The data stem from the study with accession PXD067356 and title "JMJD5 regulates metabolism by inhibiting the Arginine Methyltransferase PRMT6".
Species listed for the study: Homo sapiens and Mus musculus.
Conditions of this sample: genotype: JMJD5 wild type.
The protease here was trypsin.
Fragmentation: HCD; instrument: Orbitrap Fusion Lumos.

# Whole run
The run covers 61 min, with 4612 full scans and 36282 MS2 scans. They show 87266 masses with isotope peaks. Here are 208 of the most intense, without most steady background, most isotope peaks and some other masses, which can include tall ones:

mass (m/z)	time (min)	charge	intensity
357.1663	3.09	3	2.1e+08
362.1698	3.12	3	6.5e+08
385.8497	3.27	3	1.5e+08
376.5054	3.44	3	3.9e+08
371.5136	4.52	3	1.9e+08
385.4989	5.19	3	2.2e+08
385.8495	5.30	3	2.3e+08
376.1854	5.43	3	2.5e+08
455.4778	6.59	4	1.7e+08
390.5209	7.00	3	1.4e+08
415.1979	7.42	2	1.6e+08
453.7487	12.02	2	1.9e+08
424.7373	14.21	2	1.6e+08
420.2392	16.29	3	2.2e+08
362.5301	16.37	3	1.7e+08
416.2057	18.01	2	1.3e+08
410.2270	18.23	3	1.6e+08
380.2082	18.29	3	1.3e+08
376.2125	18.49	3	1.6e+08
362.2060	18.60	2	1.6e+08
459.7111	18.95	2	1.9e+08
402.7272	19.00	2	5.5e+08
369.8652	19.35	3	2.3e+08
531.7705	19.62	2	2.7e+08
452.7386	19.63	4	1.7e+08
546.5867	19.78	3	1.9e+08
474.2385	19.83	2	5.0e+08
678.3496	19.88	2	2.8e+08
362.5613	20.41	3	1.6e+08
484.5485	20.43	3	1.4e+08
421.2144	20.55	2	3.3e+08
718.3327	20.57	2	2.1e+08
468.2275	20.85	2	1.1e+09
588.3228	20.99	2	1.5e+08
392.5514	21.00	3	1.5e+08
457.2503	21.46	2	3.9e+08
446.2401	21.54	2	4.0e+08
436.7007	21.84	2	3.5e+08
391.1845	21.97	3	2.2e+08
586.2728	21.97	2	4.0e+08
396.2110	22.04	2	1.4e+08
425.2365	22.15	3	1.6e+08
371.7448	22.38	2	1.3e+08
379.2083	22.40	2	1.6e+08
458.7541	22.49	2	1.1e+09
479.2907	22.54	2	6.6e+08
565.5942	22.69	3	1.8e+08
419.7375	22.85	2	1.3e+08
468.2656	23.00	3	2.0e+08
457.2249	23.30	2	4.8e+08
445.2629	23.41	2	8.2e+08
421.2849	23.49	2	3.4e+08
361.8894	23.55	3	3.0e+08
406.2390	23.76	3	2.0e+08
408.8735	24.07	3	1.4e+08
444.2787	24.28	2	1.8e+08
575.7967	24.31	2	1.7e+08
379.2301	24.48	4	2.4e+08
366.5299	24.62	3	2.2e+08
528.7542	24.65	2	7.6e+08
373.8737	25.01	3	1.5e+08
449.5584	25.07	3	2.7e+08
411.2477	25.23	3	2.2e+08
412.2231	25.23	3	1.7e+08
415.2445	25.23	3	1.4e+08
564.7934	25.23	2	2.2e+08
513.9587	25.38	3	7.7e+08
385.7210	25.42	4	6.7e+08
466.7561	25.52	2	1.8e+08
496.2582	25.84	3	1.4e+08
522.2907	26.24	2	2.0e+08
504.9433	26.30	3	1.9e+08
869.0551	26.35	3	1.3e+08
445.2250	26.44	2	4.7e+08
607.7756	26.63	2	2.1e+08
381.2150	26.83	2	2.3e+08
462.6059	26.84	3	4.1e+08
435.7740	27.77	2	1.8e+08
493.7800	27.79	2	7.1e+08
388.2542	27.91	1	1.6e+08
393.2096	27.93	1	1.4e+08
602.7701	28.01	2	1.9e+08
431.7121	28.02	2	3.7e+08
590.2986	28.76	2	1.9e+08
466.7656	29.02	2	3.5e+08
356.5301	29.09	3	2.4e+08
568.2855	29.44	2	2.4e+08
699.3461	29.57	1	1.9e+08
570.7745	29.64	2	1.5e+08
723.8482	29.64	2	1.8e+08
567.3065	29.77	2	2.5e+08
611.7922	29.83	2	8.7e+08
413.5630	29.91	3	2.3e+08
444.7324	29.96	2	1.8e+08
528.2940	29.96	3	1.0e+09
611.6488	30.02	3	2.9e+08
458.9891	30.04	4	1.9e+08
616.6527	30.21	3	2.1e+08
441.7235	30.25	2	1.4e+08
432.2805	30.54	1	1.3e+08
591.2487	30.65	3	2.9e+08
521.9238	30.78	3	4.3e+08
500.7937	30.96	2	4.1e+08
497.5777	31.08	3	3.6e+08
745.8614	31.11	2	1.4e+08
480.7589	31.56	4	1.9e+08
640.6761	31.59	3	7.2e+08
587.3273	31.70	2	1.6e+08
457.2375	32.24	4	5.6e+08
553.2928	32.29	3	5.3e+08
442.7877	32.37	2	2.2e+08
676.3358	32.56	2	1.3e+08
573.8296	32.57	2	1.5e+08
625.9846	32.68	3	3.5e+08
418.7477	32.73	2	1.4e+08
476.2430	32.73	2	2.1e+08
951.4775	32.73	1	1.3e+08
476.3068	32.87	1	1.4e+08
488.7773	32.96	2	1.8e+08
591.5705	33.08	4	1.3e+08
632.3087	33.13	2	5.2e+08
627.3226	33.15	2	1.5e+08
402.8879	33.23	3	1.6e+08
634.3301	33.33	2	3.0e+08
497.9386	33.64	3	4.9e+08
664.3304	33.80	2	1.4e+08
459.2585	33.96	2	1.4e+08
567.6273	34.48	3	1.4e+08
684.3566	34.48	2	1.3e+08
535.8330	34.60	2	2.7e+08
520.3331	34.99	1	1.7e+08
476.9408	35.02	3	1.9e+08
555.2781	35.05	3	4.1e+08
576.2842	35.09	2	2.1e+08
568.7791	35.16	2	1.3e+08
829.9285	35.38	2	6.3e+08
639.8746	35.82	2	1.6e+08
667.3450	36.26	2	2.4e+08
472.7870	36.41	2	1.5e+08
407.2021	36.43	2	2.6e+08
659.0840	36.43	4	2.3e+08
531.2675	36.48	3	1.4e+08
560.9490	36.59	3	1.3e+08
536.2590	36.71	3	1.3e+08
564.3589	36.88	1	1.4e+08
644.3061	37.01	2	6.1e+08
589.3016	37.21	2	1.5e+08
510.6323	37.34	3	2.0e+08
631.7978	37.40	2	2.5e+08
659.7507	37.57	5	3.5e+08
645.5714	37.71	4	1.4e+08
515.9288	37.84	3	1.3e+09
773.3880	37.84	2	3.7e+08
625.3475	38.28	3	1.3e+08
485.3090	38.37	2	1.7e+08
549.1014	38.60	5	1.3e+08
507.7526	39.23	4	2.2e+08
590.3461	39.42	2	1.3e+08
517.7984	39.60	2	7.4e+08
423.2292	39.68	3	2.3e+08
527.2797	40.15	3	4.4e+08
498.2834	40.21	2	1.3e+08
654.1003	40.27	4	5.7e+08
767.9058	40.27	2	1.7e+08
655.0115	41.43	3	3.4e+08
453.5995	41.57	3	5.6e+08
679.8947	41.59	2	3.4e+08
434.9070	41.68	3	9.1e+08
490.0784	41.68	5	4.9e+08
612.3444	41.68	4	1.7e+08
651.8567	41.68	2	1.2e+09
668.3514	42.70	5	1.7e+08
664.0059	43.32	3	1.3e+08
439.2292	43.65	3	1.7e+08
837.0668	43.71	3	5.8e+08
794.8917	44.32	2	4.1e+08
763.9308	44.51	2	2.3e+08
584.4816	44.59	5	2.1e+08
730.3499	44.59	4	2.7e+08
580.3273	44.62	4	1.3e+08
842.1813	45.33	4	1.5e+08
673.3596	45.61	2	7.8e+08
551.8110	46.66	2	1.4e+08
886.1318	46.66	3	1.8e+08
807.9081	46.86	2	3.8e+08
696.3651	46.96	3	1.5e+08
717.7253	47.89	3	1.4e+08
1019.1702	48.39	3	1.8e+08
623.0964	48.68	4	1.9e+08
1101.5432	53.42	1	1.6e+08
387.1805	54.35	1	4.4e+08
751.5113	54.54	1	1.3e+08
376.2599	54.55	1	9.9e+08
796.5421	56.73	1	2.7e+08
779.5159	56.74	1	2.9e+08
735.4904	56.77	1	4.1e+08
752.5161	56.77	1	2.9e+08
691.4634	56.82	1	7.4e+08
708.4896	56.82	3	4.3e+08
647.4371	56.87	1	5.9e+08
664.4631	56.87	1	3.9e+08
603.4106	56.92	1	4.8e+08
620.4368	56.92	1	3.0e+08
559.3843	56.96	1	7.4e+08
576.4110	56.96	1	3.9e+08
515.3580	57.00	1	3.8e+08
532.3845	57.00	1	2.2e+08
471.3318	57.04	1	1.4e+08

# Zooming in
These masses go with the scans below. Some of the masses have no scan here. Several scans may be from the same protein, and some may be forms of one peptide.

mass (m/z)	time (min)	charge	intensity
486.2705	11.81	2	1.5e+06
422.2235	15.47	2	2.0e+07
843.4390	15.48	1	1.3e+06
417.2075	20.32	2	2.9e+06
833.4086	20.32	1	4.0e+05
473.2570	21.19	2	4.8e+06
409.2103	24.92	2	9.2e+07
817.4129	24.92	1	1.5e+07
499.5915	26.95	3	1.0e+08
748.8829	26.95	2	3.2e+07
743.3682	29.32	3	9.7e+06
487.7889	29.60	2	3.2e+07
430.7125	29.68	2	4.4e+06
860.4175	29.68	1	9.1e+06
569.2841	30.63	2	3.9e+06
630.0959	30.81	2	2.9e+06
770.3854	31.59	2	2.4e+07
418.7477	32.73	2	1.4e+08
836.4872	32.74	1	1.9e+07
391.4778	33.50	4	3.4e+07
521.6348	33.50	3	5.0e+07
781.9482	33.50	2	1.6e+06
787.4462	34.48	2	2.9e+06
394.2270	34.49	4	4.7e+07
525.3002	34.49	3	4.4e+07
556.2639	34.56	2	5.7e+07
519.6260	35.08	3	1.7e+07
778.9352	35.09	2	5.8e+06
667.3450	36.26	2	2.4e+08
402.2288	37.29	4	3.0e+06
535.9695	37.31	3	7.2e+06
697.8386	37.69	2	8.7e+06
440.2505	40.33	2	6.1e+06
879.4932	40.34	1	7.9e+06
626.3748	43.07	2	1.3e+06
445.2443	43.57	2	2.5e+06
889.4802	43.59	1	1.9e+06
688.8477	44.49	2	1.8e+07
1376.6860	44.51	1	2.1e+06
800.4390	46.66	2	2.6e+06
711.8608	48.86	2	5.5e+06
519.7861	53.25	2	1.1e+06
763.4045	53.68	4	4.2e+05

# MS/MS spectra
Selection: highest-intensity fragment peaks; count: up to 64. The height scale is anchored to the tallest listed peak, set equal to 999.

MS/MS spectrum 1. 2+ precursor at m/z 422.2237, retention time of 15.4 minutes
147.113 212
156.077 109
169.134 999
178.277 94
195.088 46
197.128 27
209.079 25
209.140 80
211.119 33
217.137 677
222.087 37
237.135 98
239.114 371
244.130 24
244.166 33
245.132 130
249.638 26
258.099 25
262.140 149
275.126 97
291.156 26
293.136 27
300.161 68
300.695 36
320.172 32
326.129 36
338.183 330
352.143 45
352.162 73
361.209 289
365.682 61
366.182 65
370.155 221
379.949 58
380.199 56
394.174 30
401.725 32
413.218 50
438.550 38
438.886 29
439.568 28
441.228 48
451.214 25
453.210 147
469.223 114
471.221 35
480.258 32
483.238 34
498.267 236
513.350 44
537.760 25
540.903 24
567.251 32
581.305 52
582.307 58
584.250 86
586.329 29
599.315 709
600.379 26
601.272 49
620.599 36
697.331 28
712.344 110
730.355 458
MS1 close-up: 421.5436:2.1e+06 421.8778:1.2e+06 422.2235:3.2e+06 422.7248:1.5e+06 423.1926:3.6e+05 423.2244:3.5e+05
Putative peptide: LMTHVDK
Est. probability: 99%
Could also be: none close
From: AP-3 complex subunit delta-1 (AP3D1, O14617)
Fragment matches: 147.113 -> y1+, 209.140 -> int HV-CO, 211.119 -> int TH-CO, 217.137 -> a2+, 237.135 -> int HV, 239.114 -> int TH, 244.130 -> y2-H2O+, 245.132 -> b2+, 249.638 -> y4++, 262.140 -> y2+, 291.156 -> y5-H2O++, 300.161 -> y5++, 320.172 -> int THV-H2O, 338.183 -> int THV, 352.143 -> int MTH-H2O, 352.162 -> int HVD, 361.209 -> y3+, 365.682 -> y6++, 370.155 -> int MTH, 413.218 -> precursor-H2O++, 453.210 -> int THVD, 469.223 -> int MTHV, 480.258 -> y4-H2O+, 483.238 -> b4+, 498.267 -> y4+, 581.305 -> y5-H2O+, 582.307 -> b5+, 599.315 -> y5+, 697.331 -> b6+, 712.344 -> y6-H2O+, 730.355 -> y6+

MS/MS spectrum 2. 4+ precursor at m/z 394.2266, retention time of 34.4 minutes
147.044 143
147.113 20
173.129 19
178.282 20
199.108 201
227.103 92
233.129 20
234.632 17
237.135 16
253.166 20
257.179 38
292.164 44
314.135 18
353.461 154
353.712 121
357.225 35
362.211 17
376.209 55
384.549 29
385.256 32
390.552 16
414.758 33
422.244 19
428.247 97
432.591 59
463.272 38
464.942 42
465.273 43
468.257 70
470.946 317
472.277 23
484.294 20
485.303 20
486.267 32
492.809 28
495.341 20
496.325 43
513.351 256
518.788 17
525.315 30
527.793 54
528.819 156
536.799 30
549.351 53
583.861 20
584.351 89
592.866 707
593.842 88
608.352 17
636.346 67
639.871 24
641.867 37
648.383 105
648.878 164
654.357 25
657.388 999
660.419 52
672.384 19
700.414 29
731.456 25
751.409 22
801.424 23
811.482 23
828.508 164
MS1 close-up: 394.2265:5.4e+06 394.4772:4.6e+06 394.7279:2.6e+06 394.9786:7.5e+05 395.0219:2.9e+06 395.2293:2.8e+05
Putative peptide: YPESLRPAFPRLK
Est. probability: 99%
Could also be: none close
From: AP-3 complex subunit delta-1 (AP3D1, O14617)
Fragment matches: 147.113 -> y1+, 199.108 -> int PE-CO, 227.103 -> int PE, 233.129 -> a2+, 257.179 -> y4++, 314.135 -> int PES, 353.461 -> y12++++, 353.712 -> y12++++ iso1, 357.225 -> int SLR, 414.758 -> y7++, 470.946 -> y12+++, 484.294 -> y8-NH3++, 486.267 -> int ESLR, 492.809 -> y8++, 495.341 -> y4-H2O+, 496.325 -> y4-NH3+, 513.351 -> y4+, 549.351 -> y9++, 583.861 -> y10-H2O++, 584.351 -> y10-NH3++, 592.866 -> y10++, 648.383 -> y11-H2O++, 648.878 -> y11-NH3++, 657.388 -> y11++, 660.419 -> y5+, 731.456 -> y6+, 811.482 -> y7-NH3+, 828.508 -> y7+

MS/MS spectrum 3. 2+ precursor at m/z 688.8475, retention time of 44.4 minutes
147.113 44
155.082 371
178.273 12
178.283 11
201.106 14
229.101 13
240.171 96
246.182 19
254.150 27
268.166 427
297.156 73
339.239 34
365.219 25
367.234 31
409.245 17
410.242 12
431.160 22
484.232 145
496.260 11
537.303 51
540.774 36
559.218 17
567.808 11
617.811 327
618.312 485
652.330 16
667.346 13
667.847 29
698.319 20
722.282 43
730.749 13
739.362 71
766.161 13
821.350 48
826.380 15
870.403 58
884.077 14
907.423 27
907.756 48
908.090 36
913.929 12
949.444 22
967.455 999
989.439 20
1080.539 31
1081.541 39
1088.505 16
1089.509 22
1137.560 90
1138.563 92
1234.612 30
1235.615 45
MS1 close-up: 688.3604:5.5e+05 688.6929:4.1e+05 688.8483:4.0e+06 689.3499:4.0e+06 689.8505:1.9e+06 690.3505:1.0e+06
Putative peptide: [+43.0058]-VPGLPMSDQYVK
Est. probability: 90%
Could also be: none close
From: AP-3 complex subunit delta-1 (AP3D1, O14617)
Fragment matches: 147.113 -> y1+, 155.082 -> int PG, 201.106 -> int PM-CO, 229.101 -> int PM, 246.182 -> y2+, 268.166 -> int PGL, 297.156 -> b3+, 365.219 -> int PGLP, 409.245 -> y3+, 410.242 -> b4+, 431.160 -> int PMSD, 484.232 -> y8++, 496.260 -> int PGLPM, 537.303 -> y4+, 540.774 -> y9++, 559.218 -> int PMSDQ, 617.811 -> y11++, 618.312 -> y11++ iso1, 652.330 -> y5+, 722.282 -> int PMSDQY, 739.362 -> y6+, 870.403 -> y7+, 949.444 -> y8-H2O+, 967.455 -> y8+, 1080.539 -> y9+, 1081.541 -> y9+ iso1, 1137.560 -> y10+, 1138.563 -> y10+ iso1, 1234.612 -> y11+

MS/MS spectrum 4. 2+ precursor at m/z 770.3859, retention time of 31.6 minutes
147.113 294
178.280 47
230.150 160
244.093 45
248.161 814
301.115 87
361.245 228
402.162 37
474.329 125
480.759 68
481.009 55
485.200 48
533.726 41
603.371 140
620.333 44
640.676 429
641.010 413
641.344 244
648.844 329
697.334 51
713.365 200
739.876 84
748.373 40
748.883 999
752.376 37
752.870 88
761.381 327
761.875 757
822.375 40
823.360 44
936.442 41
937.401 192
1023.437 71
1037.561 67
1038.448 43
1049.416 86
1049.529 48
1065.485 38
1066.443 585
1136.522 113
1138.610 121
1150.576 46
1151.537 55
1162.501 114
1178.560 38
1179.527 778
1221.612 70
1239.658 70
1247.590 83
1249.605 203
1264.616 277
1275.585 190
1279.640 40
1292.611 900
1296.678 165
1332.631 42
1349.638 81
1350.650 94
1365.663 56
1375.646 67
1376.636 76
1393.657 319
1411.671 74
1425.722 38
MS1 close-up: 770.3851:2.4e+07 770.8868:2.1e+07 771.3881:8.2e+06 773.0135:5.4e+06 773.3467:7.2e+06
Putative peptide: [+43.0058]-AEGTTYRDELLTK
Est. probability: 85%
Could also be: none close
From: AP-3 complex subunit delta-1 (AP3D1, O14617)
Fragment matches: 147.113 -> y1+, 230.150 -> y2-H2O+, 244.093 -> b2+, 248.161 -> y2+, 301.115 -> b3+, 361.245 -> y3+, 402.162 -> b4+, 474.329 -> y4+, 485.200 -> b5-H2O+, 533.726 -> b9++, 603.371 -> y5+, 620.333 -> y10++, 648.844 -> y11++, 697.334 -> b12++, 713.365 -> y12++, 761.381 -> precursor-H2O++, 761.875 -> precursor-NH3++, 822.375 -> b7+, 937.401 -> b8+, 1037.561 -> y8+, 1038.448 -> a9+, 1049.416 -> b9-NH3+, 1066.443 -> b9+, 1138.610 -> y9+, 1151.537 -> a10+, 1162.501 -> b10-NH3+, 1179.527 -> b10+, 1239.658 -> y10+, 1264.616 -> a11+, 1275.585 -> b11-NH3+, 1292.611 -> b11+, 1296.678 -> y11+, 1365.663 -> a12+, 1375.646 -> b12-H2O+, 1376.636 -> b12-NH3+, 1393.657 -> b12+, 1425.722 -> y12+

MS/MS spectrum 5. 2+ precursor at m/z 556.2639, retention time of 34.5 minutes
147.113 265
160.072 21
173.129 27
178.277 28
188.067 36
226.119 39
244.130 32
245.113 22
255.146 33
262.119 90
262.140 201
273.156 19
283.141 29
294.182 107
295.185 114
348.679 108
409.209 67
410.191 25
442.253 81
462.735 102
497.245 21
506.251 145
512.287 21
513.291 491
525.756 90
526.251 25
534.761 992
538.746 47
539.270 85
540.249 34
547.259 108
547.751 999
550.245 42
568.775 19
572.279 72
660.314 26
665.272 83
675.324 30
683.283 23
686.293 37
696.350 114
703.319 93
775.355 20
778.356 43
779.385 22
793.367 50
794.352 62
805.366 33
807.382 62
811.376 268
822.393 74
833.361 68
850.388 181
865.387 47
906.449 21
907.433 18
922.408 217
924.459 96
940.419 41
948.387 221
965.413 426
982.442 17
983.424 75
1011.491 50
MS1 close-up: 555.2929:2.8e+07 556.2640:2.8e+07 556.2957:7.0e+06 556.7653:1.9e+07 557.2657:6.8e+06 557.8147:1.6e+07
Putative peptide: [+43.0058]-GSIDRMFDK
Est. probability: 85%
Could also be: none close
From: AP-3 complex subunit delta-1 (AP3D1, O14617)
Fragment matches: 147.113 -> y1+, 160.072 -> a2+, 188.067 -> b2+, 244.130 -> y2-H2O+, 245.113 -> y2-NH3+, 262.140 -> y2+, 273.156 -> a3+, 283.141 -> b3-H2O+, 348.679 -> y5++, 409.209 -> y3+, 462.735 -> y7++, 497.245 -> y8-H2O++, 506.251 -> y8++, 540.249 -> y4+, 547.259 -> precursor-H2O++, 547.751 -> precursor-NH3++, 550.245 -> int DRMF, 572.279 -> b5+, 675.324 -> a6+, 686.293 -> b6-NH3+, 696.350 -> y5+, 703.319 -> b6+, 793.367 -> y6-H2O+, 794.352 -> y6-NH3+, 811.376 -> y6+, 822.393 -> a7+, 833.361 -> b7-NH3+, 850.388 -> b7+, 906.449 -> y7-H2O+, 907.433 -> y7-NH3+, 924.459 -> y7+, 948.387 -> b8-NH3+, 965.413 -> b8+, 1011.491 -> y8+

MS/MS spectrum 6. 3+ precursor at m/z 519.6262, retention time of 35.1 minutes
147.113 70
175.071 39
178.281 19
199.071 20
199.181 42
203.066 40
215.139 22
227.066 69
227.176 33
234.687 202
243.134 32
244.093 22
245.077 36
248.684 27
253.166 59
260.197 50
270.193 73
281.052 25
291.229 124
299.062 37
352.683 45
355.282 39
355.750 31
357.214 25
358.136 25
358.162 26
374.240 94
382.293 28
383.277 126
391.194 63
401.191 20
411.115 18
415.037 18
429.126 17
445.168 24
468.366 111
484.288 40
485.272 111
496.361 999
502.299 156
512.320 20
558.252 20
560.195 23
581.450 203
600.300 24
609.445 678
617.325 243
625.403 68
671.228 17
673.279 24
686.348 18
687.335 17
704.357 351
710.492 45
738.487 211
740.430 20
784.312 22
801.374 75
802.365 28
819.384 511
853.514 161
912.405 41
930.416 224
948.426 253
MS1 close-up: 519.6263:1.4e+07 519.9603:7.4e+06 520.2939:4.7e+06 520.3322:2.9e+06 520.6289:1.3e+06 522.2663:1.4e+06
Putative peptide: LRILIEDSDQNLK
Est. probability: 99%
Could also be: none close
From: AP-3 complex subunit delta-1 (AP3D1, O14617)
Fragment matches: 147.113 -> y1+, 175.071 -> int DS-CO, 199.181 -> int IL-CO, 203.066 -> int DS, 215.139 -> int IE-CO, 227.066 -> int ED-H2O, 227.176 -> int IL, 243.134 -> int IE, 244.093 -> int DQ, 245.077 -> int ED, 248.684 -> b4++, 253.166 -> b2-NH3+, 260.197 -> y2+, 270.193 -> b2+, 352.683 -> y6++, 355.282 -> a3+, 357.214 -> y3-NH3+, 358.136 -> int DQN, 358.162 -> int IED, 374.240 -> y3+, 383.277 -> b3+, 401.191 -> y7-H2O++, 445.168 -> int SDQN, 468.366 -> a4+, 484.288 -> y4-H2O+, 485.272 -> y4-NH3+, 496.361 -> b4+, 502.299 -> y4+, 581.450 -> a5+, 600.300 -> y5-NH3+, 609.445 -> b5+, 617.325 -> y5+, 686.348 -> y6-H2O+, 687.335 -> y6-NH3+, 704.357 -> y6+, 710.492 -> a6+, 738.487 -> b6+, 801.374 -> y7-H2O+, 802.365 -> y7-NH3+, 819.384 -> y7+, 853.514 -> b7+, 930.416 -> y8-H2O+, 948.426 -> y8+

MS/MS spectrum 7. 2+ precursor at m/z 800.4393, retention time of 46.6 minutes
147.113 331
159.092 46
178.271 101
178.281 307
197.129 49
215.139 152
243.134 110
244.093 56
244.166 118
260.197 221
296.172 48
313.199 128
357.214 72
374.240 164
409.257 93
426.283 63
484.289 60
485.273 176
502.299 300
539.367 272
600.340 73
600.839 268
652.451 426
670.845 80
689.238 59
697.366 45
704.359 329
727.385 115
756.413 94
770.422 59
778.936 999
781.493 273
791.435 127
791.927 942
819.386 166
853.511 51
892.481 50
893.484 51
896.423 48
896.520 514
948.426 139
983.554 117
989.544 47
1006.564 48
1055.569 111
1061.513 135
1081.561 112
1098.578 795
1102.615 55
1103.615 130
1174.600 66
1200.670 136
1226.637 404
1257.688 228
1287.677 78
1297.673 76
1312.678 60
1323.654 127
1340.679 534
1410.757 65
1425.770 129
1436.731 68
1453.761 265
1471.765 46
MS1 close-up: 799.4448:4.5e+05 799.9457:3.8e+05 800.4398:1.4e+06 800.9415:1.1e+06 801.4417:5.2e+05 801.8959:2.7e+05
Compared with scan 6, this peptide measures about 43.01 Da heavier. Shared peaks include scan 6's y1+, y2+, y3+, y4+, y6+, y7+ and y8+. Shifted by that mass: scan 6's b2+ to 313.199, b3+ to 426.283, b4+ to 539.367, b5+ to 652.451, b6+ to 781.493.
Putative peptide: [+43.0058]-LRILIEDSDQNLK
Est. probability: 85%
Could also be: none close
From: AP-3 complex subunit delta-1 (AP3D1, O14617)
Fragment matches: 147.113 -> y1+, 215.139 -> int IE-CO, 243.134 -> int IE, 244.093 -> int DQ, 260.197 -> y2+, 296.172 -> b2-NH3+, 313.199 -> b2+, 357.214 -> y3-NH3+, 374.240 -> y3+, 409.257 -> b3-NH3+, 426.283 -> b3+, 484.289 -> y4-H2O+, 485.273 -> y4-NH3+, 502.299 -> y4+, 539.367 -> b4+, 652.451 -> b5+, 670.845 -> b11++, 704.359 -> y6+, 727.385 -> b12++, 781.493 -> b6+, 791.435 -> precursor-H2O++, 791.927 -> precursor-NH3++, 819.386 -> y7+, 896.520 -> b7+, 948.426 -> y8+, 983.554 -> b8+, 1061.513 -> y9+, 1081.561 -> b9-NH3+, 1098.578 -> b9+, 1174.600 -> y10+, 1226.637 -> b10+, 1287.677 -> y11+, 1312.678 -> a11+, 1323.654 -> b11-NH3+, 1340.679 -> b11+, 1425.770 -> y12-H2O+, 1436.731 -> b12-NH3+, 1453.761 -> b12+

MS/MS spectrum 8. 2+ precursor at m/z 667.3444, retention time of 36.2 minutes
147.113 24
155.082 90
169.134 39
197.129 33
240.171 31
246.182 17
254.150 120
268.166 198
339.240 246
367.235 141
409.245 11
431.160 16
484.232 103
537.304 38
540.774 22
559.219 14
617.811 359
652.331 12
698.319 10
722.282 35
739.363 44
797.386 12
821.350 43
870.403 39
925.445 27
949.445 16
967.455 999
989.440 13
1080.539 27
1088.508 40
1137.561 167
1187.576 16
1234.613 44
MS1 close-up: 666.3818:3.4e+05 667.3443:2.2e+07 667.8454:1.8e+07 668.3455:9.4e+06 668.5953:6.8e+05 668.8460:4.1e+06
Relative to scan 3, the neutral mass is about 43.01 Da lighter. Recurring here: that scan's y7+, y8+, y8++, y9+, y9++, y10+, y11+ and y11++. Moved by the same mass: that scan's b3+ to 254.150, b4+ to 367.235.
Putative peptide: VPGLPMSDQYVK
Est. probability: 99%
Could also be: none close
From: AP-3 complex subunit delta-1 (AP3D1, O14617)
Fragment matches: 147.113 -> y1+, 155.082 -> int PG, 169.134 -> a2+, 197.129 -> b2+, 246.182 -> y2+, 254.150 -> b3+, 268.166 -> int PGL, 339.240 -> a4+, 367.235 -> b4+, 409.245 -> y3+, 431.160 -> int PMSD, 484.232 -> y8++, 537.304 -> y4+, 540.774 -> y9++, 559.219 -> int PMSDQ, 617.811 -> y11++, 652.331 -> y5+, 722.282 -> int PMSDQY, 739.363 -> y6+, 797.386 -> b8+, 870.403 -> y7+, 925.445 -> b9+, 949.445 -> y8-H2O+, 967.455 -> y8+, 1080.539 -> y9+, 1088.508 -> b10+, 1137.561 -> y10+, 1187.576 -> b11+, 1234.613 -> y11+

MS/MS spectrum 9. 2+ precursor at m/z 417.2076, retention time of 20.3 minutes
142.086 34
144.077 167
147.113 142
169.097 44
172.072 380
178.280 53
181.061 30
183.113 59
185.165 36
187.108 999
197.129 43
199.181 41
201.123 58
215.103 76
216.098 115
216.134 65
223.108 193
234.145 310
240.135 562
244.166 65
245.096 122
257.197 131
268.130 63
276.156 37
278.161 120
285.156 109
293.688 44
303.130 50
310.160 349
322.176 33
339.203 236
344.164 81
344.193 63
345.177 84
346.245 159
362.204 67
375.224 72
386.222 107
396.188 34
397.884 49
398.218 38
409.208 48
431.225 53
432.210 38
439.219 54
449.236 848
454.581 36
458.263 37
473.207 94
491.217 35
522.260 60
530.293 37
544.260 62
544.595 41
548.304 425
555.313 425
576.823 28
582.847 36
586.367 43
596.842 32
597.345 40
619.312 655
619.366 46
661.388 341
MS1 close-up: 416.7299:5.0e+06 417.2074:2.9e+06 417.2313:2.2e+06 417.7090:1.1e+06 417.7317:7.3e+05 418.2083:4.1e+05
Putative peptide: DVPM[+15.9949]VEK
Est. probability: 95%
Could also be: none close
From: AP-3 complex subunit delta-1 (AP3D1, O14617)
Fragment matches: 147.113 -> y1+, 187.108 -> a2+, 215.103 -> b2+, 276.156 -> y2+, 278.161 -> y5-CH4SO++, 310.160 -> y5++, 344.164 -> int VPM[+15.9949], 375.224 -> y3+, 458.263 -> y4-CH4SO+, 473.207 -> int PM[+15.9949]VE, 522.260 -> y4+, 555.313 -> y5-CH4SO+, 619.312 -> y5+

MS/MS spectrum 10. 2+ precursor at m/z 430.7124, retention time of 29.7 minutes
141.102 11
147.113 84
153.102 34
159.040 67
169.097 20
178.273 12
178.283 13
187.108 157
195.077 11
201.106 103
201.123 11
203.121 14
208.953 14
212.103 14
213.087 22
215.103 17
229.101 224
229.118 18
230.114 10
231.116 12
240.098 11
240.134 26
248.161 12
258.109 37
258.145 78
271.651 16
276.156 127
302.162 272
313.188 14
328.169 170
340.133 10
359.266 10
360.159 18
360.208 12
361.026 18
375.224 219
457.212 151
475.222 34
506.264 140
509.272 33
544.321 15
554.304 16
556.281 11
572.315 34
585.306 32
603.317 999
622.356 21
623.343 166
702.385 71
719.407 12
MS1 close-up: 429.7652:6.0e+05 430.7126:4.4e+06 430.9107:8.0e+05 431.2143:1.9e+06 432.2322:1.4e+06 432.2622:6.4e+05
Relative to scan 9, this peptide measures about 27.01 Da heavier. The peaks in common include that scan's y1+, y2+ and y3+.
Putative peptide: [+43.0058]-DVPMVEK
Est. probability: 90%
Could also be: none close
From: AP-3 complex subunit delta-1 (AP3D1, O14617)
Fragment matches: 147.113 -> y1+, 159.040 -> b1+, 201.106 -> int PM-CO, 201.123 -> int VE-CO, 203.121 -> int MV-CO, 229.101 -> int PM, 229.118 -> int VE, 230.114 -> a2+, 231.116 -> int MV, 240.098 -> b2-H2O+, 258.109 -> b2+, 258.145 -> y2-H2O+, 276.156 -> y2+, 302.162 -> y5++, 328.169 -> int VPM, 360.159 -> int MVE, 375.224 -> y3+, 457.212 -> int PMVE, 506.264 -> y4+, 585.306 -> y5-H2O+, 603.317 -> y5+, 702.385 -> y6+

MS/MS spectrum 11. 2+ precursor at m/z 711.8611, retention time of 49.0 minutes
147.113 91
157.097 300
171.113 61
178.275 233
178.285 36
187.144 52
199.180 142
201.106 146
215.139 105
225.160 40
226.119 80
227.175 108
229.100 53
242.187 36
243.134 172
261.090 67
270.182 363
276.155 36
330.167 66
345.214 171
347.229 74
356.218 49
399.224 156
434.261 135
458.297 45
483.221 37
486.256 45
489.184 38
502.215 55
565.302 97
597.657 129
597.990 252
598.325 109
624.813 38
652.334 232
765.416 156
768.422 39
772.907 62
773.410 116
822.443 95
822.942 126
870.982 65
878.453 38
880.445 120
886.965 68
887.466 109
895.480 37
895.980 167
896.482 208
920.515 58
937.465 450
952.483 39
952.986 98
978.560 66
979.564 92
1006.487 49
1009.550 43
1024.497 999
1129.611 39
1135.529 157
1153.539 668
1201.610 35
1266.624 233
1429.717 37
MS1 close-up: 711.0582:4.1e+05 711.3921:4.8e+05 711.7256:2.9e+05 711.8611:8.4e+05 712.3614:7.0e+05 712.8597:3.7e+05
Putative peptide: [+43.0058]-LLESGDLSMSSIK
Est. probability: 85%
Could also be: none close
From: AP-3 complex subunit delta-1 (AP3D1, O14617)
Fragment matches: 147.113 -> y1+, 157.097 -> b1+, 215.139 -> int LE-CO, 242.187 -> a2+, 243.134 -> int LE, 270.182 -> b2+, 330.167 -> int LES, 347.229 -> y3+, 399.224 -> b3+, 434.261 -> y4+, 486.256 -> b4+, 565.302 -> y5+, 624.813 -> y12-H2O++, 652.334 -> y6+, 765.416 -> y7+, 880.445 -> y8+, 937.465 -> y9+, 1006.487 -> y10-H2O+, 1024.497 -> y10+, 1135.529 -> y11-H2O+, 1153.539 -> y11+, 1266.624 -> y12+

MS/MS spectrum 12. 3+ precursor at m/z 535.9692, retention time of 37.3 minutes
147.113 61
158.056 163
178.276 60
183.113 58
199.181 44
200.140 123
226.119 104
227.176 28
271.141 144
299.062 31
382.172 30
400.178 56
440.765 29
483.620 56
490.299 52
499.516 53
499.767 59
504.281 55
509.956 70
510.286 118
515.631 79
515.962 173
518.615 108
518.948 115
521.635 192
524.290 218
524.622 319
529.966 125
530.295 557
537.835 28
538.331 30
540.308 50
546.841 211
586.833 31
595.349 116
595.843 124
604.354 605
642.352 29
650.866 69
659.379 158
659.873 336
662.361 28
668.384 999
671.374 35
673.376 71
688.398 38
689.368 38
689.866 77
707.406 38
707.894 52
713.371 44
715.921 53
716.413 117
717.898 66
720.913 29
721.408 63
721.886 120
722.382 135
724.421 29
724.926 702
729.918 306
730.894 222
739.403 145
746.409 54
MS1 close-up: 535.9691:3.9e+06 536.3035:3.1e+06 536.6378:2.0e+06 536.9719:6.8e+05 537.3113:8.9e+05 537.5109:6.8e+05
Putative peptide: [+43.0058]-NLQDLVRGIRNHK
Est. probability: 85%
Could also be: none close
From: AP-3 complex subunit delta-1 (AP3D1, O14617)
Fragment matches: 147.113 -> y1+, 158.056 -> b1+, 271.141 -> b2+, 382.172 -> b3-NH3+, 440.765 -> y7++, 483.620 -> y12+++, 490.299 -> y8++, 529.966 -> precursor-H2O+++, 530.295 -> precursor-NH3+++, 538.331 -> y9-NH3++, 546.841 -> y9++, 595.349 -> y10-H2O++, 595.843 -> b10-H2O++, 604.354 -> y10++, 659.379 -> y11-H2O++, 659.873 -> y11-NH3++, 668.384 -> y11++, 715.921 -> y12-H2O++, 716.413 -> y12-NH3++, 721.886 -> b12-NH3++, 722.382 -> b12-NH3++ iso1, 724.421 -> y6+, 724.926 -> y12++

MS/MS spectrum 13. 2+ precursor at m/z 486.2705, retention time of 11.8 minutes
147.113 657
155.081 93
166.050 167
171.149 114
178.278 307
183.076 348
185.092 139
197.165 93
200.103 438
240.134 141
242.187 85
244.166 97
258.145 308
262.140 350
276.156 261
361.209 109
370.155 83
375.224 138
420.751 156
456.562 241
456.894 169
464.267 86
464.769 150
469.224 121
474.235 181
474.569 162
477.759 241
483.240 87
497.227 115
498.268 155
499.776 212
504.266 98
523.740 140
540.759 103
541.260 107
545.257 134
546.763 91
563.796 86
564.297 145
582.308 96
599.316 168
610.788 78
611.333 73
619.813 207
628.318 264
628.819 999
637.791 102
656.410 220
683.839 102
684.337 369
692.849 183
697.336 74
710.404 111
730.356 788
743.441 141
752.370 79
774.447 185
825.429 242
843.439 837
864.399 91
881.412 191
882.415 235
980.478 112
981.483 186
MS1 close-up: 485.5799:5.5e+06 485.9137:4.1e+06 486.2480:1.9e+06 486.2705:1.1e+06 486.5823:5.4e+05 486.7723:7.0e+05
Relative to scan 1, the neutral mass is about 128.09 Da heavier. Shared peaks include that scan's y1+, y2+, y3+, y4+, y5+ and y6+. Shifted by that mass: that scan's b4+ to 611.333 (b5+ here), b5+ to 710.404 (b6+ here), b6+ to 825.429 (b7+ here).
Putative peptide: KLMTHVDK
Est. probability: 99%
Could also be: none close
From: AP-3 complex subunit delta-1 (AP3D1, O14617)
Fragment matches: 147.113 -> y1+, 242.187 -> b2+, 262.140 -> y2+, 361.209 -> y3+, 370.155 -> int MTH, 469.224 -> int MTHV, 477.759 -> precursor-NH3++, 483.240 -> int LMTH, 498.268 -> y4+, 599.316 -> y5+, 611.333 -> b5+, 710.404 -> b6+, 730.356 -> y6+, 825.429 -> b7+, 843.439 -> y7+

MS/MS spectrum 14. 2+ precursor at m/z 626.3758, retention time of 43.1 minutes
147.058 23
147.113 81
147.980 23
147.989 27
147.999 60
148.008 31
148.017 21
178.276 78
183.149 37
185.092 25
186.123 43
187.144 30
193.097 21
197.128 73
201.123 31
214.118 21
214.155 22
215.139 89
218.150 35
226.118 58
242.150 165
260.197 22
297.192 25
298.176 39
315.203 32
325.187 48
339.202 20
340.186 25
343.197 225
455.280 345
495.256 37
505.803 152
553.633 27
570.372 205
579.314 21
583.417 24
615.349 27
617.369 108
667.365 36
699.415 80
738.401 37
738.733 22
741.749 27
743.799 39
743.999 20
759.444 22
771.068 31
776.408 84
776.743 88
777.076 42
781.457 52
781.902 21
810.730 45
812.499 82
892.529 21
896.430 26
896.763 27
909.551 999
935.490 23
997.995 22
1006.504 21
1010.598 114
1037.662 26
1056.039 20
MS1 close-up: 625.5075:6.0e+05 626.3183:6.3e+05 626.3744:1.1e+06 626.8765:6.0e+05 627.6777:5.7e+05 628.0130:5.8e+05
Putative peptide: GALTPLEPRLGK
Est. probability: 99%
Could also be: none close
From: AP-3 complex subunit delta-1 (AP3D1, O14617)
Fragment matches: 147.113 -> y1+, 186.123 -> y2-H2O+, 187.144 -> int LT-CO, 197.128 -> int LT-H2O, 214.155 -> a3+, 215.139 -> int LT, 242.150 -> b3+, 315.203 -> a4+, 325.187 -> b4-H2O+, 340.186 -> int PLE, 343.197 -> b4+, 455.280 -> y8++, 505.803 -> y9++, 570.372 -> y5+, 617.369 -> precursor-H2O++, 699.415 -> y6+, 812.499 -> y7+, 892.529 -> y8-NH3+, 909.551 -> y8+, 1010.598 -> y9+

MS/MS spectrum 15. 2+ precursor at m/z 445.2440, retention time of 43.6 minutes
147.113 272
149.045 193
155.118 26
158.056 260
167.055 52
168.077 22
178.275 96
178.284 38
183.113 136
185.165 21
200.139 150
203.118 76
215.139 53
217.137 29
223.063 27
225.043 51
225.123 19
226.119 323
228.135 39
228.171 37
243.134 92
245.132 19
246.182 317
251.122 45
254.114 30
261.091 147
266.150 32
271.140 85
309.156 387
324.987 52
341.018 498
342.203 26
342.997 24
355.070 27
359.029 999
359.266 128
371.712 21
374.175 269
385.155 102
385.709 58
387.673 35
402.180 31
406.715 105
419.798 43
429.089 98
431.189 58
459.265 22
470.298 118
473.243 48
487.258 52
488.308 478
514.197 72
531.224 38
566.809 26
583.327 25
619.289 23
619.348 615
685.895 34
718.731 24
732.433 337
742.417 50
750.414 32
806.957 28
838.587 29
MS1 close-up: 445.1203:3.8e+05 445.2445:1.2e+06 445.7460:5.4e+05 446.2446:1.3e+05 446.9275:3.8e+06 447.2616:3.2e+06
Putative peptide: [+43.0058]-NLMEIVK
Est. probability: 85%
Could also be: none close
From: AP-3 complex subunit delta-1 (AP3D1, O14617)
Fragment matches: 147.113 -> y1+, 158.056 -> b1+, 228.171 -> y2-H2O+, 246.182 -> y2+, 254.114 -> b2-NH3+, 271.140 -> b2+, 342.203 -> int EIV, 359.266 -> y3+, 374.175 -> int LME, 385.155 -> b3-NH3+, 402.180 -> b3+, 470.298 -> y4-H2O+, 473.243 -> int MEIV, 487.258 -> int LMEI, 488.308 -> y4+, 514.197 -> b4-NH3+, 531.224 -> b4+, 619.348 -> y5+, 732.433 -> y6+

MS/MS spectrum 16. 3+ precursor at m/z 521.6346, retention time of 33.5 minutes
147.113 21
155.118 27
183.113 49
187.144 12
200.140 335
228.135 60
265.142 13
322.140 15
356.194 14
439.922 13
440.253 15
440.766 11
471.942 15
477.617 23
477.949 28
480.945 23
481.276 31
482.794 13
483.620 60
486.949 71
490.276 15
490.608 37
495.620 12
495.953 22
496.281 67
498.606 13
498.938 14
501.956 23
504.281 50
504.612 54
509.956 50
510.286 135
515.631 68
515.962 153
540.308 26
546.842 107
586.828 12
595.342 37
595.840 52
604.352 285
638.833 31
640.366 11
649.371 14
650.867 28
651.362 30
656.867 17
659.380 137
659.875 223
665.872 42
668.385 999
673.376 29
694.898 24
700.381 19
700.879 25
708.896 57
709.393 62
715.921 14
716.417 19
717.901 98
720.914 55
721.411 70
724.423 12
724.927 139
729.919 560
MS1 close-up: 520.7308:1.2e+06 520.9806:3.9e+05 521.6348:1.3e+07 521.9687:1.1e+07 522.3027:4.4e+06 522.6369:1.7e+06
Relative to scan 12, this peptide measures about 43.00 Da lighter. Shared peaks include scan 12's y1+, y6+, y7++, y9++, y10++, y11++, y12++ and y12+++. Moved by the same mass: that scan's b2+ to 228.135.
Putative peptide: NLQDLVRGIRNHK
Est. probability: 99%
Could also be: none close
From: AP-3 complex subunit delta-1 (AP3D1, O14617)
Fragment matches: 147.113 -> y1+, 200.140 -> a2+, 228.135 -> b2+, 356.194 -> b3+, 440.766 -> y7++, 483.620 -> y12+++, 515.631 -> precursor-H2O+++, 515.962 -> precursor-NH3+++, 546.842 -> y9++, 595.840 -> y10-NH3++, 604.352 -> y10++, 640.366 -> b11++, 659.380 -> y11-H2O++, 659.875 -> y11-NH3++, 668.385 -> y11++, 700.381 -> b12-NH3++, 700.879 -> b12-NH3++ iso1, 708.896 -> b12++, 709.393 -> b12++ iso1, 715.921 -> y12-H2O++, 716.417 -> y12-NH3++, 724.423 -> y6+, 724.927 -> y12++

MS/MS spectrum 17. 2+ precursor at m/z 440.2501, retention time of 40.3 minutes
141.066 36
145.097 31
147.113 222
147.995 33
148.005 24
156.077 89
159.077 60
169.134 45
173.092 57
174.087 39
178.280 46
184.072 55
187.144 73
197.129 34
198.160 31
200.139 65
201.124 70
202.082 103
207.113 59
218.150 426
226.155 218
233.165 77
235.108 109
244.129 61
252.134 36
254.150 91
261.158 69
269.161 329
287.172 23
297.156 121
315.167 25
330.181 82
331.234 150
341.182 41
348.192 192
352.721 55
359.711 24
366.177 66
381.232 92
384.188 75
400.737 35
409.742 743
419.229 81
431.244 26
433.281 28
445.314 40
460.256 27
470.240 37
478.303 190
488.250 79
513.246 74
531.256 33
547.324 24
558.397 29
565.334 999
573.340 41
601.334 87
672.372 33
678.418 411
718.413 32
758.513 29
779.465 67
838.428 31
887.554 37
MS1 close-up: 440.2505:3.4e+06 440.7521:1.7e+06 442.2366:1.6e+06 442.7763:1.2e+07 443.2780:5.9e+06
Putative peptide: [+43.0058]-GTLSFIAK
Est. probability: 85%
Could also be: none close
From: AP-3 complex subunit delta-1 (AP3D1, O14617)
Fragment matches: 147.113 -> y1+, 174.087 -> a2+, 184.072 -> b2-H2O+, 200.139 -> y2-H2O+, 201.124 -> y2-NH3+, 202.082 -> b2+, 207.113 -> int SF-CO, 218.150 -> y2+, 233.165 -> int FI-CO, 235.108 -> int SF, 261.158 -> int FI, 287.172 -> a3+, 297.156 -> b3-H2O+, 315.167 -> b3+, 330.181 -> int LSF-H2O, 331.234 -> y3+, 348.192 -> int LSF, 381.232 -> y7-H2O++, 384.188 -> b4-H2O+, 419.229 -> int SFIA, 431.244 -> precursor-H2O++, 478.303 -> y4+, 531.256 -> b5-H2O+, 547.324 -> y5-H2O+, 565.334 -> y5+, 678.418 -> y6+, 779.465 -> y7+

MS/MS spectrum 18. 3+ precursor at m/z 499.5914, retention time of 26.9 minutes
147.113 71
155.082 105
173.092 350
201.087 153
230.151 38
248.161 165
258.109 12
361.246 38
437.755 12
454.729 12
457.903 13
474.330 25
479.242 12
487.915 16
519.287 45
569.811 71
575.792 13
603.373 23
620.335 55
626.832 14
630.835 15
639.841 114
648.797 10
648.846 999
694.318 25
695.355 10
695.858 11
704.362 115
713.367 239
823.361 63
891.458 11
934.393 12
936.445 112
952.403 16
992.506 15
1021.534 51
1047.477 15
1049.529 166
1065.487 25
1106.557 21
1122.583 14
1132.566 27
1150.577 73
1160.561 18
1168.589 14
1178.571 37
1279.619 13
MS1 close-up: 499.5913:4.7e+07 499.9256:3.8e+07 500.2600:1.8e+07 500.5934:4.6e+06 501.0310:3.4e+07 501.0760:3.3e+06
Against scan 4, this peptide measures about 43.00 Da lighter. Shared peaks include that scan's y1+, y2+, y3+, y4+, y5+, y10++, y11++ and y12++. Moved by the same mass: that scan's b2+ to 201.087, b3+ to 258.109.
Putative peptide: AEGTTYRDELLTK
Est. probability: 99%
Could also be: none close
From: AP-3 complex subunit delta-1 (AP3D1, O14617)
Fragment matches: 147.113 -> y1+, 173.092 -> a2+, 201.087 -> b2+, 230.151 -> y2-H2O+, 248.161 -> y2+, 258.109 -> b3+, 361.246 -> y3+, 437.755 -> y7++, 474.330 -> y4+, 519.287 -> y8++, 569.811 -> y9++, 603.373 -> y5+, 620.335 -> y10++, 639.841 -> y11-H2O++, 648.846 -> y11++, 704.362 -> y12-H2O++, 713.367 -> y12++

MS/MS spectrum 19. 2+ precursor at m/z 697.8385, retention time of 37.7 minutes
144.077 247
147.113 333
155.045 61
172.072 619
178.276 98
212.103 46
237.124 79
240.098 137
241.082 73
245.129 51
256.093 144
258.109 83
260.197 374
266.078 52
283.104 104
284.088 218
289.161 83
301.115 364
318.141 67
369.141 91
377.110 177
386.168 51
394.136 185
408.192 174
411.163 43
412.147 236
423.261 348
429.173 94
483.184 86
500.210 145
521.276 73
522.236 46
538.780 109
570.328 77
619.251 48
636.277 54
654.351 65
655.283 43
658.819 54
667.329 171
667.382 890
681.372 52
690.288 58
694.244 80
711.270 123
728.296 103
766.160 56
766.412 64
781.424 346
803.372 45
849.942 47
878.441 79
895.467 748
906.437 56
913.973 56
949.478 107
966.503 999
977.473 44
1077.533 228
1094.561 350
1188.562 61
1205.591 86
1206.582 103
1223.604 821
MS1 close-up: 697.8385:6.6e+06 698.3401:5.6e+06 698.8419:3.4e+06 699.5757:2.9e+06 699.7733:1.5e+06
Putative peptide: [+43.0058]-QEQANNPFYIK
Est. probability: 30%
Could also be: none close
From: AP-3 complex subunit delta-1 (AP3D1, O14617), if the peptide is right
Fragment matches: 144.077 -> a1+, 147.113 -> y1+, 172.072 -> b1+, 212.103 -> int NP, 240.098 -> int EQ-H2O, 245.129 -> int PF, 258.109 -> int EQ, 260.197 -> y2+, 283.104 -> b2-H2O+, 284.088 -> b2-NH3+, 301.115 -> b2+, 408.192 -> int PFY, 411.163 -> b3-H2O+, 412.147 -> b3-NH3+, 423.261 -> y3+, 429.173 -> b3+, 483.184 -> b4-NH3+, 500.210 -> b4+, 521.276 -> int PFYI, 522.236 -> int NPFY, 570.328 -> y4+, 667.382 -> y5+, 711.270 -> b6-NH3+, 728.296 -> b6+, 781.424 -> y6+, 878.441 -> y7-NH3+, 895.467 -> y7+, 949.478 -> y8-NH3+, 966.503 -> y8+, 1077.533 -> y9-NH3+, 1094.561 -> y9+, 1205.591 -> y10-H2O+, 1206.582 -> y10-NH3+, 1223.604 -> y10+

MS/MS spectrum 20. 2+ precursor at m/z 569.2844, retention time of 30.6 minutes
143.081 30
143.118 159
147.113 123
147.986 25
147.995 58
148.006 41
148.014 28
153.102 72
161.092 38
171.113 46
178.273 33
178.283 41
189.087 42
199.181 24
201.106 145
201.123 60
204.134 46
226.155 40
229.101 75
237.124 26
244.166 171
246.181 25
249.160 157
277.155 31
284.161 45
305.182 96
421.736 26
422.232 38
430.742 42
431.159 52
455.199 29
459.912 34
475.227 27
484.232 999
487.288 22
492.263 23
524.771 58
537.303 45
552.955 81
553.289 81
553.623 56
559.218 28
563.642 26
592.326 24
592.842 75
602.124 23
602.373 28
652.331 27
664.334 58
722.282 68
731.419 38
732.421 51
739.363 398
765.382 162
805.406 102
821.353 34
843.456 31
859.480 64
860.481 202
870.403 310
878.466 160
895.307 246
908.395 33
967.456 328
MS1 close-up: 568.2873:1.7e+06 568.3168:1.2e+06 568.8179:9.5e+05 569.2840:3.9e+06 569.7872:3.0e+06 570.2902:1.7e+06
Compared with scan 8, the neutral mass is about 196.12 Da lighter. Shared peaks include scan 8's y1+, y2+, y4+, y5+, y6+, y7+, y8+ and y8++. Moved by the same mass: scan 8's b4+ to 171.113 (b2+ here).
Putative peptide: GLPMSDQYVK
Est. probability: 99%
Could also be: none close
From: AP-3 complex subunit delta-1 (AP3D1, O14617)
Fragment matches: 143.118 -> a2+, 147.113 -> y1+, 153.102 -> b2-H2O+, 171.113 -> b2+, 201.106 -> int PM-CO, 229.101 -> int PM, 246.181 -> y2+, 431.159 -> int PMSD, 475.227 -> y8-H2O++, 484.232 -> y8++, 537.303 -> y4+, 559.218 -> int PMSDQ, 652.331 -> y5+, 722.282 -> int PMSDQY, 739.363 -> y6+, 870.403 -> y7+, 967.456 -> y8+

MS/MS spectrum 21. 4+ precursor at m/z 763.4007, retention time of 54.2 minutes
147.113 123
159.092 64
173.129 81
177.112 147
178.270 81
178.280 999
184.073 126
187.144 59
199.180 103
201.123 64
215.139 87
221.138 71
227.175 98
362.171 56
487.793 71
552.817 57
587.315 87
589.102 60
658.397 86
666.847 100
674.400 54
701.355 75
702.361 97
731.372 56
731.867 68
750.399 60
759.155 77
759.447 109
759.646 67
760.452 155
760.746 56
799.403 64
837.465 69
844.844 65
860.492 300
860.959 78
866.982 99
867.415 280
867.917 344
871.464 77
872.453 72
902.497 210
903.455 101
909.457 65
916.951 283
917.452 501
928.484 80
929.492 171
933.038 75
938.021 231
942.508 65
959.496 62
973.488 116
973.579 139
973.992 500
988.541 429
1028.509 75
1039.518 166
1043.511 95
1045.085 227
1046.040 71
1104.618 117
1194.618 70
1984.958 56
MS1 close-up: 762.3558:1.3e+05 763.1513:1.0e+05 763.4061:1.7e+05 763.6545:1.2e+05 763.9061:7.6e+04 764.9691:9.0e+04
Putative peptide: RIGYLAASQSFHEGTDVIMLTTNQIRK selected as M+1
Est. probability: 50%
Could also be: RIGYLAASQ[+0.9840]SFHEGTDVIMLTTNQIRK 25%
A deamidated peptide is hard to tell from a heavier isotope of the unmodified one.
From: AP-3 complex subunit delta-1 (AP3D1, O14617), if the peptide is right
Fragment matches (top candidate): 147.113 -> y1+, 552.817 -> y9++, 658.397 -> y5+, 674.400 -> b6+, 759.447 -> y6+, 760.452 -> y6+ iso1, 860.492 -> y7+, 867.415 -> b16++, 867.917 -> b16++ iso1, 916.951 -> b17++, 917.452 -> b17++ iso1, 928.484 -> y16++, 942.508 -> b9-H2O+, 973.488 -> b18++, 973.579 -> y8+, 973.992 -> b18++ iso1, 1104.618 -> y9+, 1194.618 -> b11+

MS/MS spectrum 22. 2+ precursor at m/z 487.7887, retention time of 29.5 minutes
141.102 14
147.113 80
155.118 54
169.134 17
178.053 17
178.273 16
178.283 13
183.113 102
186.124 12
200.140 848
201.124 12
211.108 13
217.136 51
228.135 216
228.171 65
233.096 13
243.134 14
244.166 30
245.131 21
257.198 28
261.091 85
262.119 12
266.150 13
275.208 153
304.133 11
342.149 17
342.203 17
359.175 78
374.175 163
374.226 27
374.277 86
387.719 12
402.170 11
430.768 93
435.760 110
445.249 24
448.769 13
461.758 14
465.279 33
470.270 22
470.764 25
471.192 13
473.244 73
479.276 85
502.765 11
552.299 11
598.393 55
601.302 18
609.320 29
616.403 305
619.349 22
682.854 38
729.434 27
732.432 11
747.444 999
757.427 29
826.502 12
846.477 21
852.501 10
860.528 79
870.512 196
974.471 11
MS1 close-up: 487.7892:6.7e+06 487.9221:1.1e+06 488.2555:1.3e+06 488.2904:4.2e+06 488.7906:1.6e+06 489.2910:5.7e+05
Putative peptide: NLMEIVKK
Est. probability: 99%
Could also be: none close
From: AP-3 complex subunit delta-1 (AP3D1, O14617)
Fragment matches: 147.113 -> y1+, 200.140 -> a2+, 211.108 -> b2-NH3+, 217.136 -> int LM-CO, 228.135 -> b2+, 228.171 -> int VK, 233.096 -> int ME-CO, 243.134 -> int EI, 245.131 -> int LM, 257.198 -> y2-H2O+, 261.091 -> int ME, 275.208 -> y2+, 342.149 -> b3-NH3+, 342.203 -> int EIV, 359.175 -> b3+, 374.175 -> int LME, 374.226 -> y6++, 374.277 -> y3+, 430.768 -> y7++, 471.192 -> b4-NH3+, 473.244 -> int MEIV, 479.276 -> precursor-NH3++, 598.393 -> y5-H2O+, 601.302 -> b5+, 616.403 -> y5+, 729.434 -> y6-H2O+, 747.444 -> y6+, 860.528 -> y7+

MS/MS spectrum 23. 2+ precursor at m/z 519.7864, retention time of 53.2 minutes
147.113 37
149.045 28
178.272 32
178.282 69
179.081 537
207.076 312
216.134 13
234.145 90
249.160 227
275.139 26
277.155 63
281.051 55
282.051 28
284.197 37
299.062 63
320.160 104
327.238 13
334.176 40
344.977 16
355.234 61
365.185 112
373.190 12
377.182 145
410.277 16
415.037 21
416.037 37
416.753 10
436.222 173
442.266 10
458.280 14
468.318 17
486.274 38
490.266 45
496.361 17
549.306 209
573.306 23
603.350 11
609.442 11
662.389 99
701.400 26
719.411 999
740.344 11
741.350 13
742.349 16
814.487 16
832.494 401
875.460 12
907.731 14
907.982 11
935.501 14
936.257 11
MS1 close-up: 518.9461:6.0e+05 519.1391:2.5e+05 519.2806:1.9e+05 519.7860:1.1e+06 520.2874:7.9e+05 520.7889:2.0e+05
Putative peptide: [+43.0058]-YLGLLAMSK
Est. probability: 90%
Could also be: none close
From: AP-3 complex subunit delta-1 (AP3D1, O14617)
Fragment matches: 147.113 -> y1+, 179.081 -> a1+, 207.076 -> b1+, 216.134 -> y2-H2O+, 234.145 -> y2+, 284.197 -> int LGL, 320.160 -> b2+, 355.234 -> int GLLA, 365.185 -> y3+, 377.182 -> b3+, 416.753 -> y8++, 436.222 -> y4+, 490.266 -> b4+, 549.306 -> y5+, 603.350 -> b5+, 662.389 -> y6+, 701.400 -> y7-H2O+, 719.411 -> y7+, 814.487 -> y8-H2O+, 832.494 -> y8+

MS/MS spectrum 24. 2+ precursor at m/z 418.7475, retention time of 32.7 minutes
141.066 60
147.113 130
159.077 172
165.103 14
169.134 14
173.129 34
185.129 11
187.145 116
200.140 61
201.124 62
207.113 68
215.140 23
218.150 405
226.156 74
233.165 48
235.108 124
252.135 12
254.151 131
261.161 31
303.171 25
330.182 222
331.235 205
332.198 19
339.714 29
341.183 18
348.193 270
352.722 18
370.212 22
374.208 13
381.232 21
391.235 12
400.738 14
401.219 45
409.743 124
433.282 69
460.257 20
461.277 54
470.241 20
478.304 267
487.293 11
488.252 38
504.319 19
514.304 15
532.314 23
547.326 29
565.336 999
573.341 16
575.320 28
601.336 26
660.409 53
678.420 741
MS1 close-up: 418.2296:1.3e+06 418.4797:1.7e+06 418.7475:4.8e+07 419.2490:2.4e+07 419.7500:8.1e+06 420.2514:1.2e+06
Against scan 17, the neutral mass is about 43.01 Da lighter. The peaks in common include scan 17's y1+, y2+, y3+, y4+, y5+ and y6+. Moved by the same mass: that scan's b2+ to 159.077.
Putative peptide: GTLSFIAK
Est. probability: 99%
Could also be: none close
From: AP-3 complex subunit delta-1 (AP3D1, O14617)
Fragment matches: 141.066 -> b2-H2O+, 147.113 -> y1+, 159.077 -> b2+, 185.129 -> int IA, 187.145 -> int TL-CO, 200.140 -> y2-H2O+, 201.124 -> y2-NH3+, 207.113 -> int SF-CO, 215.140 -> int TL, 218.150 -> y2+, 233.165 -> int FI-CO, 235.108 -> int SF, 254.151 -> b3-H2O+, 261.161 -> int FI, 330.182 -> int LSF-H2O, 331.235 -> y3+, 332.198 -> int FIA, 339.714 -> y6++, 341.183 -> b4-H2O+, 348.193 -> int LSF, 381.232 -> y7-H2O++, 409.743 -> precursor-H2O++, 461.277 -> y4-NH3+, 478.304 -> y4+, 488.252 -> b5-H2O+, 547.326 -> y5-H2O+, 565.336 -> y5+, 601.336 -> b6-H2O+, 660.409 -> y6-H2O+, 678.420 -> y6+

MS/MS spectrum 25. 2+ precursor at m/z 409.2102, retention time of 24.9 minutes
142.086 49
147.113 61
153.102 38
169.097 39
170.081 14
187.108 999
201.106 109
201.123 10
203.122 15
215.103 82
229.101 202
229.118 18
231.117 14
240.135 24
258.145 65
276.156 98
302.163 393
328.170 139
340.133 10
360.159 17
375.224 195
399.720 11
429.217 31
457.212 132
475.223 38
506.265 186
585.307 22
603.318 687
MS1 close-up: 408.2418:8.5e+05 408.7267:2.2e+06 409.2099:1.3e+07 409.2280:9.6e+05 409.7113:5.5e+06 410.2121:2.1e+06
Against scan 9, the neutral mass is about 15.99 Da lighter. The peaks in common include that scan's b2+, y1+, y2+ and y3+. Moved by the same mass, divided by the ion's charge: that scan's y4+ to 506.265, y5+ to 603.318, y5++ to 302.163.
Putative peptide: DVPMVEK
Est. probability: 99%
Could also be: none close
From: AP-3 complex subunit delta-1 (AP3D1, O14617)
Fragment matches: 147.113 -> y1+, 187.108 -> a2+, 201.106 -> int PM-CO, 201.123 -> int VE-CO, 203.122 -> int MV-CO, 215.103 -> b2+, 229.101 -> int PM, 229.118 -> int VE, 231.117 -> int MV, 258.145 -> y2-H2O+, 276.156 -> y2+, 302.163 -> y5++, 328.170 -> int VPM, 360.159 -> int MVE, 375.224 -> y3+, 457.212 -> int PMVE, 506.265 -> y4+, 585.307 -> y5-H2O+, 603.318 -> y5+

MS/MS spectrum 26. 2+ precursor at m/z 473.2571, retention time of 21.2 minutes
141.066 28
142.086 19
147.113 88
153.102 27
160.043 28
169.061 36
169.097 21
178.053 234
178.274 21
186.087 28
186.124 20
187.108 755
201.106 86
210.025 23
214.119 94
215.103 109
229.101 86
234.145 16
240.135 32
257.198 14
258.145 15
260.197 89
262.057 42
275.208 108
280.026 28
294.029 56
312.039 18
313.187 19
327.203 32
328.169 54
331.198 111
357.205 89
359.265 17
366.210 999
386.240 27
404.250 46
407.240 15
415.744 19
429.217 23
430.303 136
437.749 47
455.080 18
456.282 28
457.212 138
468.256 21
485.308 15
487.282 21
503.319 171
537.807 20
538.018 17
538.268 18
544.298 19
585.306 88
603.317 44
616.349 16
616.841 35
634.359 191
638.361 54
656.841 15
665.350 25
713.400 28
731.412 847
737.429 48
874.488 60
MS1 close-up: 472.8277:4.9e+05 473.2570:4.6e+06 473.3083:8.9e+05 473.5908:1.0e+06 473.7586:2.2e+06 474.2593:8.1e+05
Against scan 25, this peptide measures about 128.09 Da heavier. The peaks in common include that scan's b2+ and y1+. Shifted by that mass, divided by the ion's charge: scan 25's y2+ to 404.250 (y3+ here), y3+ to 503.319 (y4+ here), y4+ to 634.359 (y5+ here), y5+ to 731.412 (y6+ here), y5++ to 366.210 (y6++ here).
Putative peptide: DVPMVEKK
Est. probability: 99%
Could also be: none close
From: AP-3 complex subunit delta-1 (AP3D1, O14617)
Fragment matches: 147.113 -> y1+, 187.108 -> a2+, 201.106 -> int PM-CO, 215.103 -> b2+, 229.101 -> int PM, 240.135 -> int EK-H2O, 257.198 -> y2-H2O+, 258.145 -> int EK, 275.208 -> y2+, 328.169 -> int VPM, 357.205 -> y6-H2O++, 366.210 -> y6++, 386.240 -> y3-H2O+, 404.250 -> y3+, 415.744 -> y7++, 457.212 -> int PMVE, 485.308 -> y4-H2O+, 503.319 -> y4+, 585.306 -> int PMVEK, 616.349 -> y5-H2O+, 634.359 -> y5+, 713.400 -> y6-H2O+, 731.412 -> y6+
Apparently also in the isolation window: ANGTTVHVGIHPSK [z=3] - 186.087 -> b2+, 234.145 -> y2+, 331.198 -> y3+, 468.256 -> y4+, 638.361 -> y6+, 737.429 -> y7+, 874.488 -> y8+

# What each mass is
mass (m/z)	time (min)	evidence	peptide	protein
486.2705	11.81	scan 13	KLMTHVDK	AP3D1
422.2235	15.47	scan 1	LMTHVDK	AP3D1
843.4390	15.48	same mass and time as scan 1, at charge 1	LMTHVDK	AP3D1
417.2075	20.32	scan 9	DVPM[+15.9949]VEK	AP3D1
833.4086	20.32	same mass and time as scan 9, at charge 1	DVPM[+15.9949]VEK	AP3D1
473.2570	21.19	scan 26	DVPMVEKK	AP3D1
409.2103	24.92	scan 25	DVPMVEK	AP3D1
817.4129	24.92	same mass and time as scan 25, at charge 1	DVPMVEK	AP3D1
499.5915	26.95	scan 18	AEGTTYRDELLTK	AP3D1
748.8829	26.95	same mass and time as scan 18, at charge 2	AEGTTYRDELLTK	AP3D1
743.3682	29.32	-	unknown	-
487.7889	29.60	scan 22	NLMEIVKK	AP3D1
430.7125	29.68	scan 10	[+43.0058]-DVPMVEK	AP3D1
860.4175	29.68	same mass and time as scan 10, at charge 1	[+43.0058]-DVPMVEK	AP3D1
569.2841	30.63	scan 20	GLPMSDQYVK	AP3D1
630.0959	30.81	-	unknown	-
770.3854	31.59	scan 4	[+43.0058]-AEGTTYRDELLTK	AP3D1
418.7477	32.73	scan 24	GTLSFIAK	AP3D1
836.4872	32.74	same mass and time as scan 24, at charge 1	GTLSFIAK	AP3D1
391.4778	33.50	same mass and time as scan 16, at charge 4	NLQDLVRGIRNHK	AP3D1
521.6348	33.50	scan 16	NLQDLVRGIRNHK	AP3D1
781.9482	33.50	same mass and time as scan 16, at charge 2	NLQDLVRGIRNHK	AP3D1
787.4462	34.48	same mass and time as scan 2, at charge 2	YPESLRPAFPRLK	AP3D1
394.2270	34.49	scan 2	YPESLRPAFPRLK	AP3D1
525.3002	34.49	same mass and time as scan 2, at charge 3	YPESLRPAFPRLK	AP3D1
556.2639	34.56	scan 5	[+43.0058]-GSIDRMFDK	AP3D1
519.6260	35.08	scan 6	LRILIEDSDQNLK	AP3D1
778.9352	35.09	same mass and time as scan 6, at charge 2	LRILIEDSDQNLK	AP3D1
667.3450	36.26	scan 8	VPGLPMSDQYVK	AP3D1
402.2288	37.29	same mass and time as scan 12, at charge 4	[+43.0058]-NLQDLVRGIRNHK	AP3D1
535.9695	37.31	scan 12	[+43.0058]-NLQDLVRGIRNHK	AP3D1
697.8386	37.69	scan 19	[+43.0058]-QEQANNPFYIK (only a guess)	AP3D1, if the peptide is right
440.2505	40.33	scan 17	[+43.0058]-GTLSFIAK	AP3D1
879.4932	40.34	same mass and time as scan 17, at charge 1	[+43.0058]-GTLSFIAK	AP3D1
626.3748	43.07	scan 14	GALTPLEPRLGK	AP3D1
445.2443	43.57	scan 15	[+43.0058]-NLMEIVK	AP3D1
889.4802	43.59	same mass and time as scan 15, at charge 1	[+43.0058]-NLMEIVK	AP3D1
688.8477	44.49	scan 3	[+43.0058]-VPGLPMSDQYVK	AP3D1
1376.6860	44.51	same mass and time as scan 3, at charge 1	[+43.0058]-VPGLPMSDQYVK	AP3D1
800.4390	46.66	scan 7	[+43.0058]-LRILIEDSDQNLK	AP3D1
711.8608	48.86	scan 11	[+43.0058]-LLESGDLSMSSIK	AP3D1
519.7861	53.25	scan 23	[+43.0058]-YLGLLAMSK	AP3D1
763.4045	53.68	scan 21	RIGYLAASQSFHEGTDVIMLTTNQIRK selected as M+1 (uncertain)	AP3D1, if the peptide is right

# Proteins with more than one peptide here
- Scans 1, 2, 3, 4, 5, 6, 7, 8, 9, 10, 11, 12, 13, 14, 15, 16, 17, 18, 20, 22, 23, 24, 25 and 26: 17 peptides of AP-3 complex subunit delta-1 (AP3D1, O14617). These scans cover residues 8-29, 177-189, 246-257, 308-329, 372-399, 715-726, 833-840, 1019-1026 and 1061-1073 of its 1153 residues. Scans 19 and 21 may belong here too.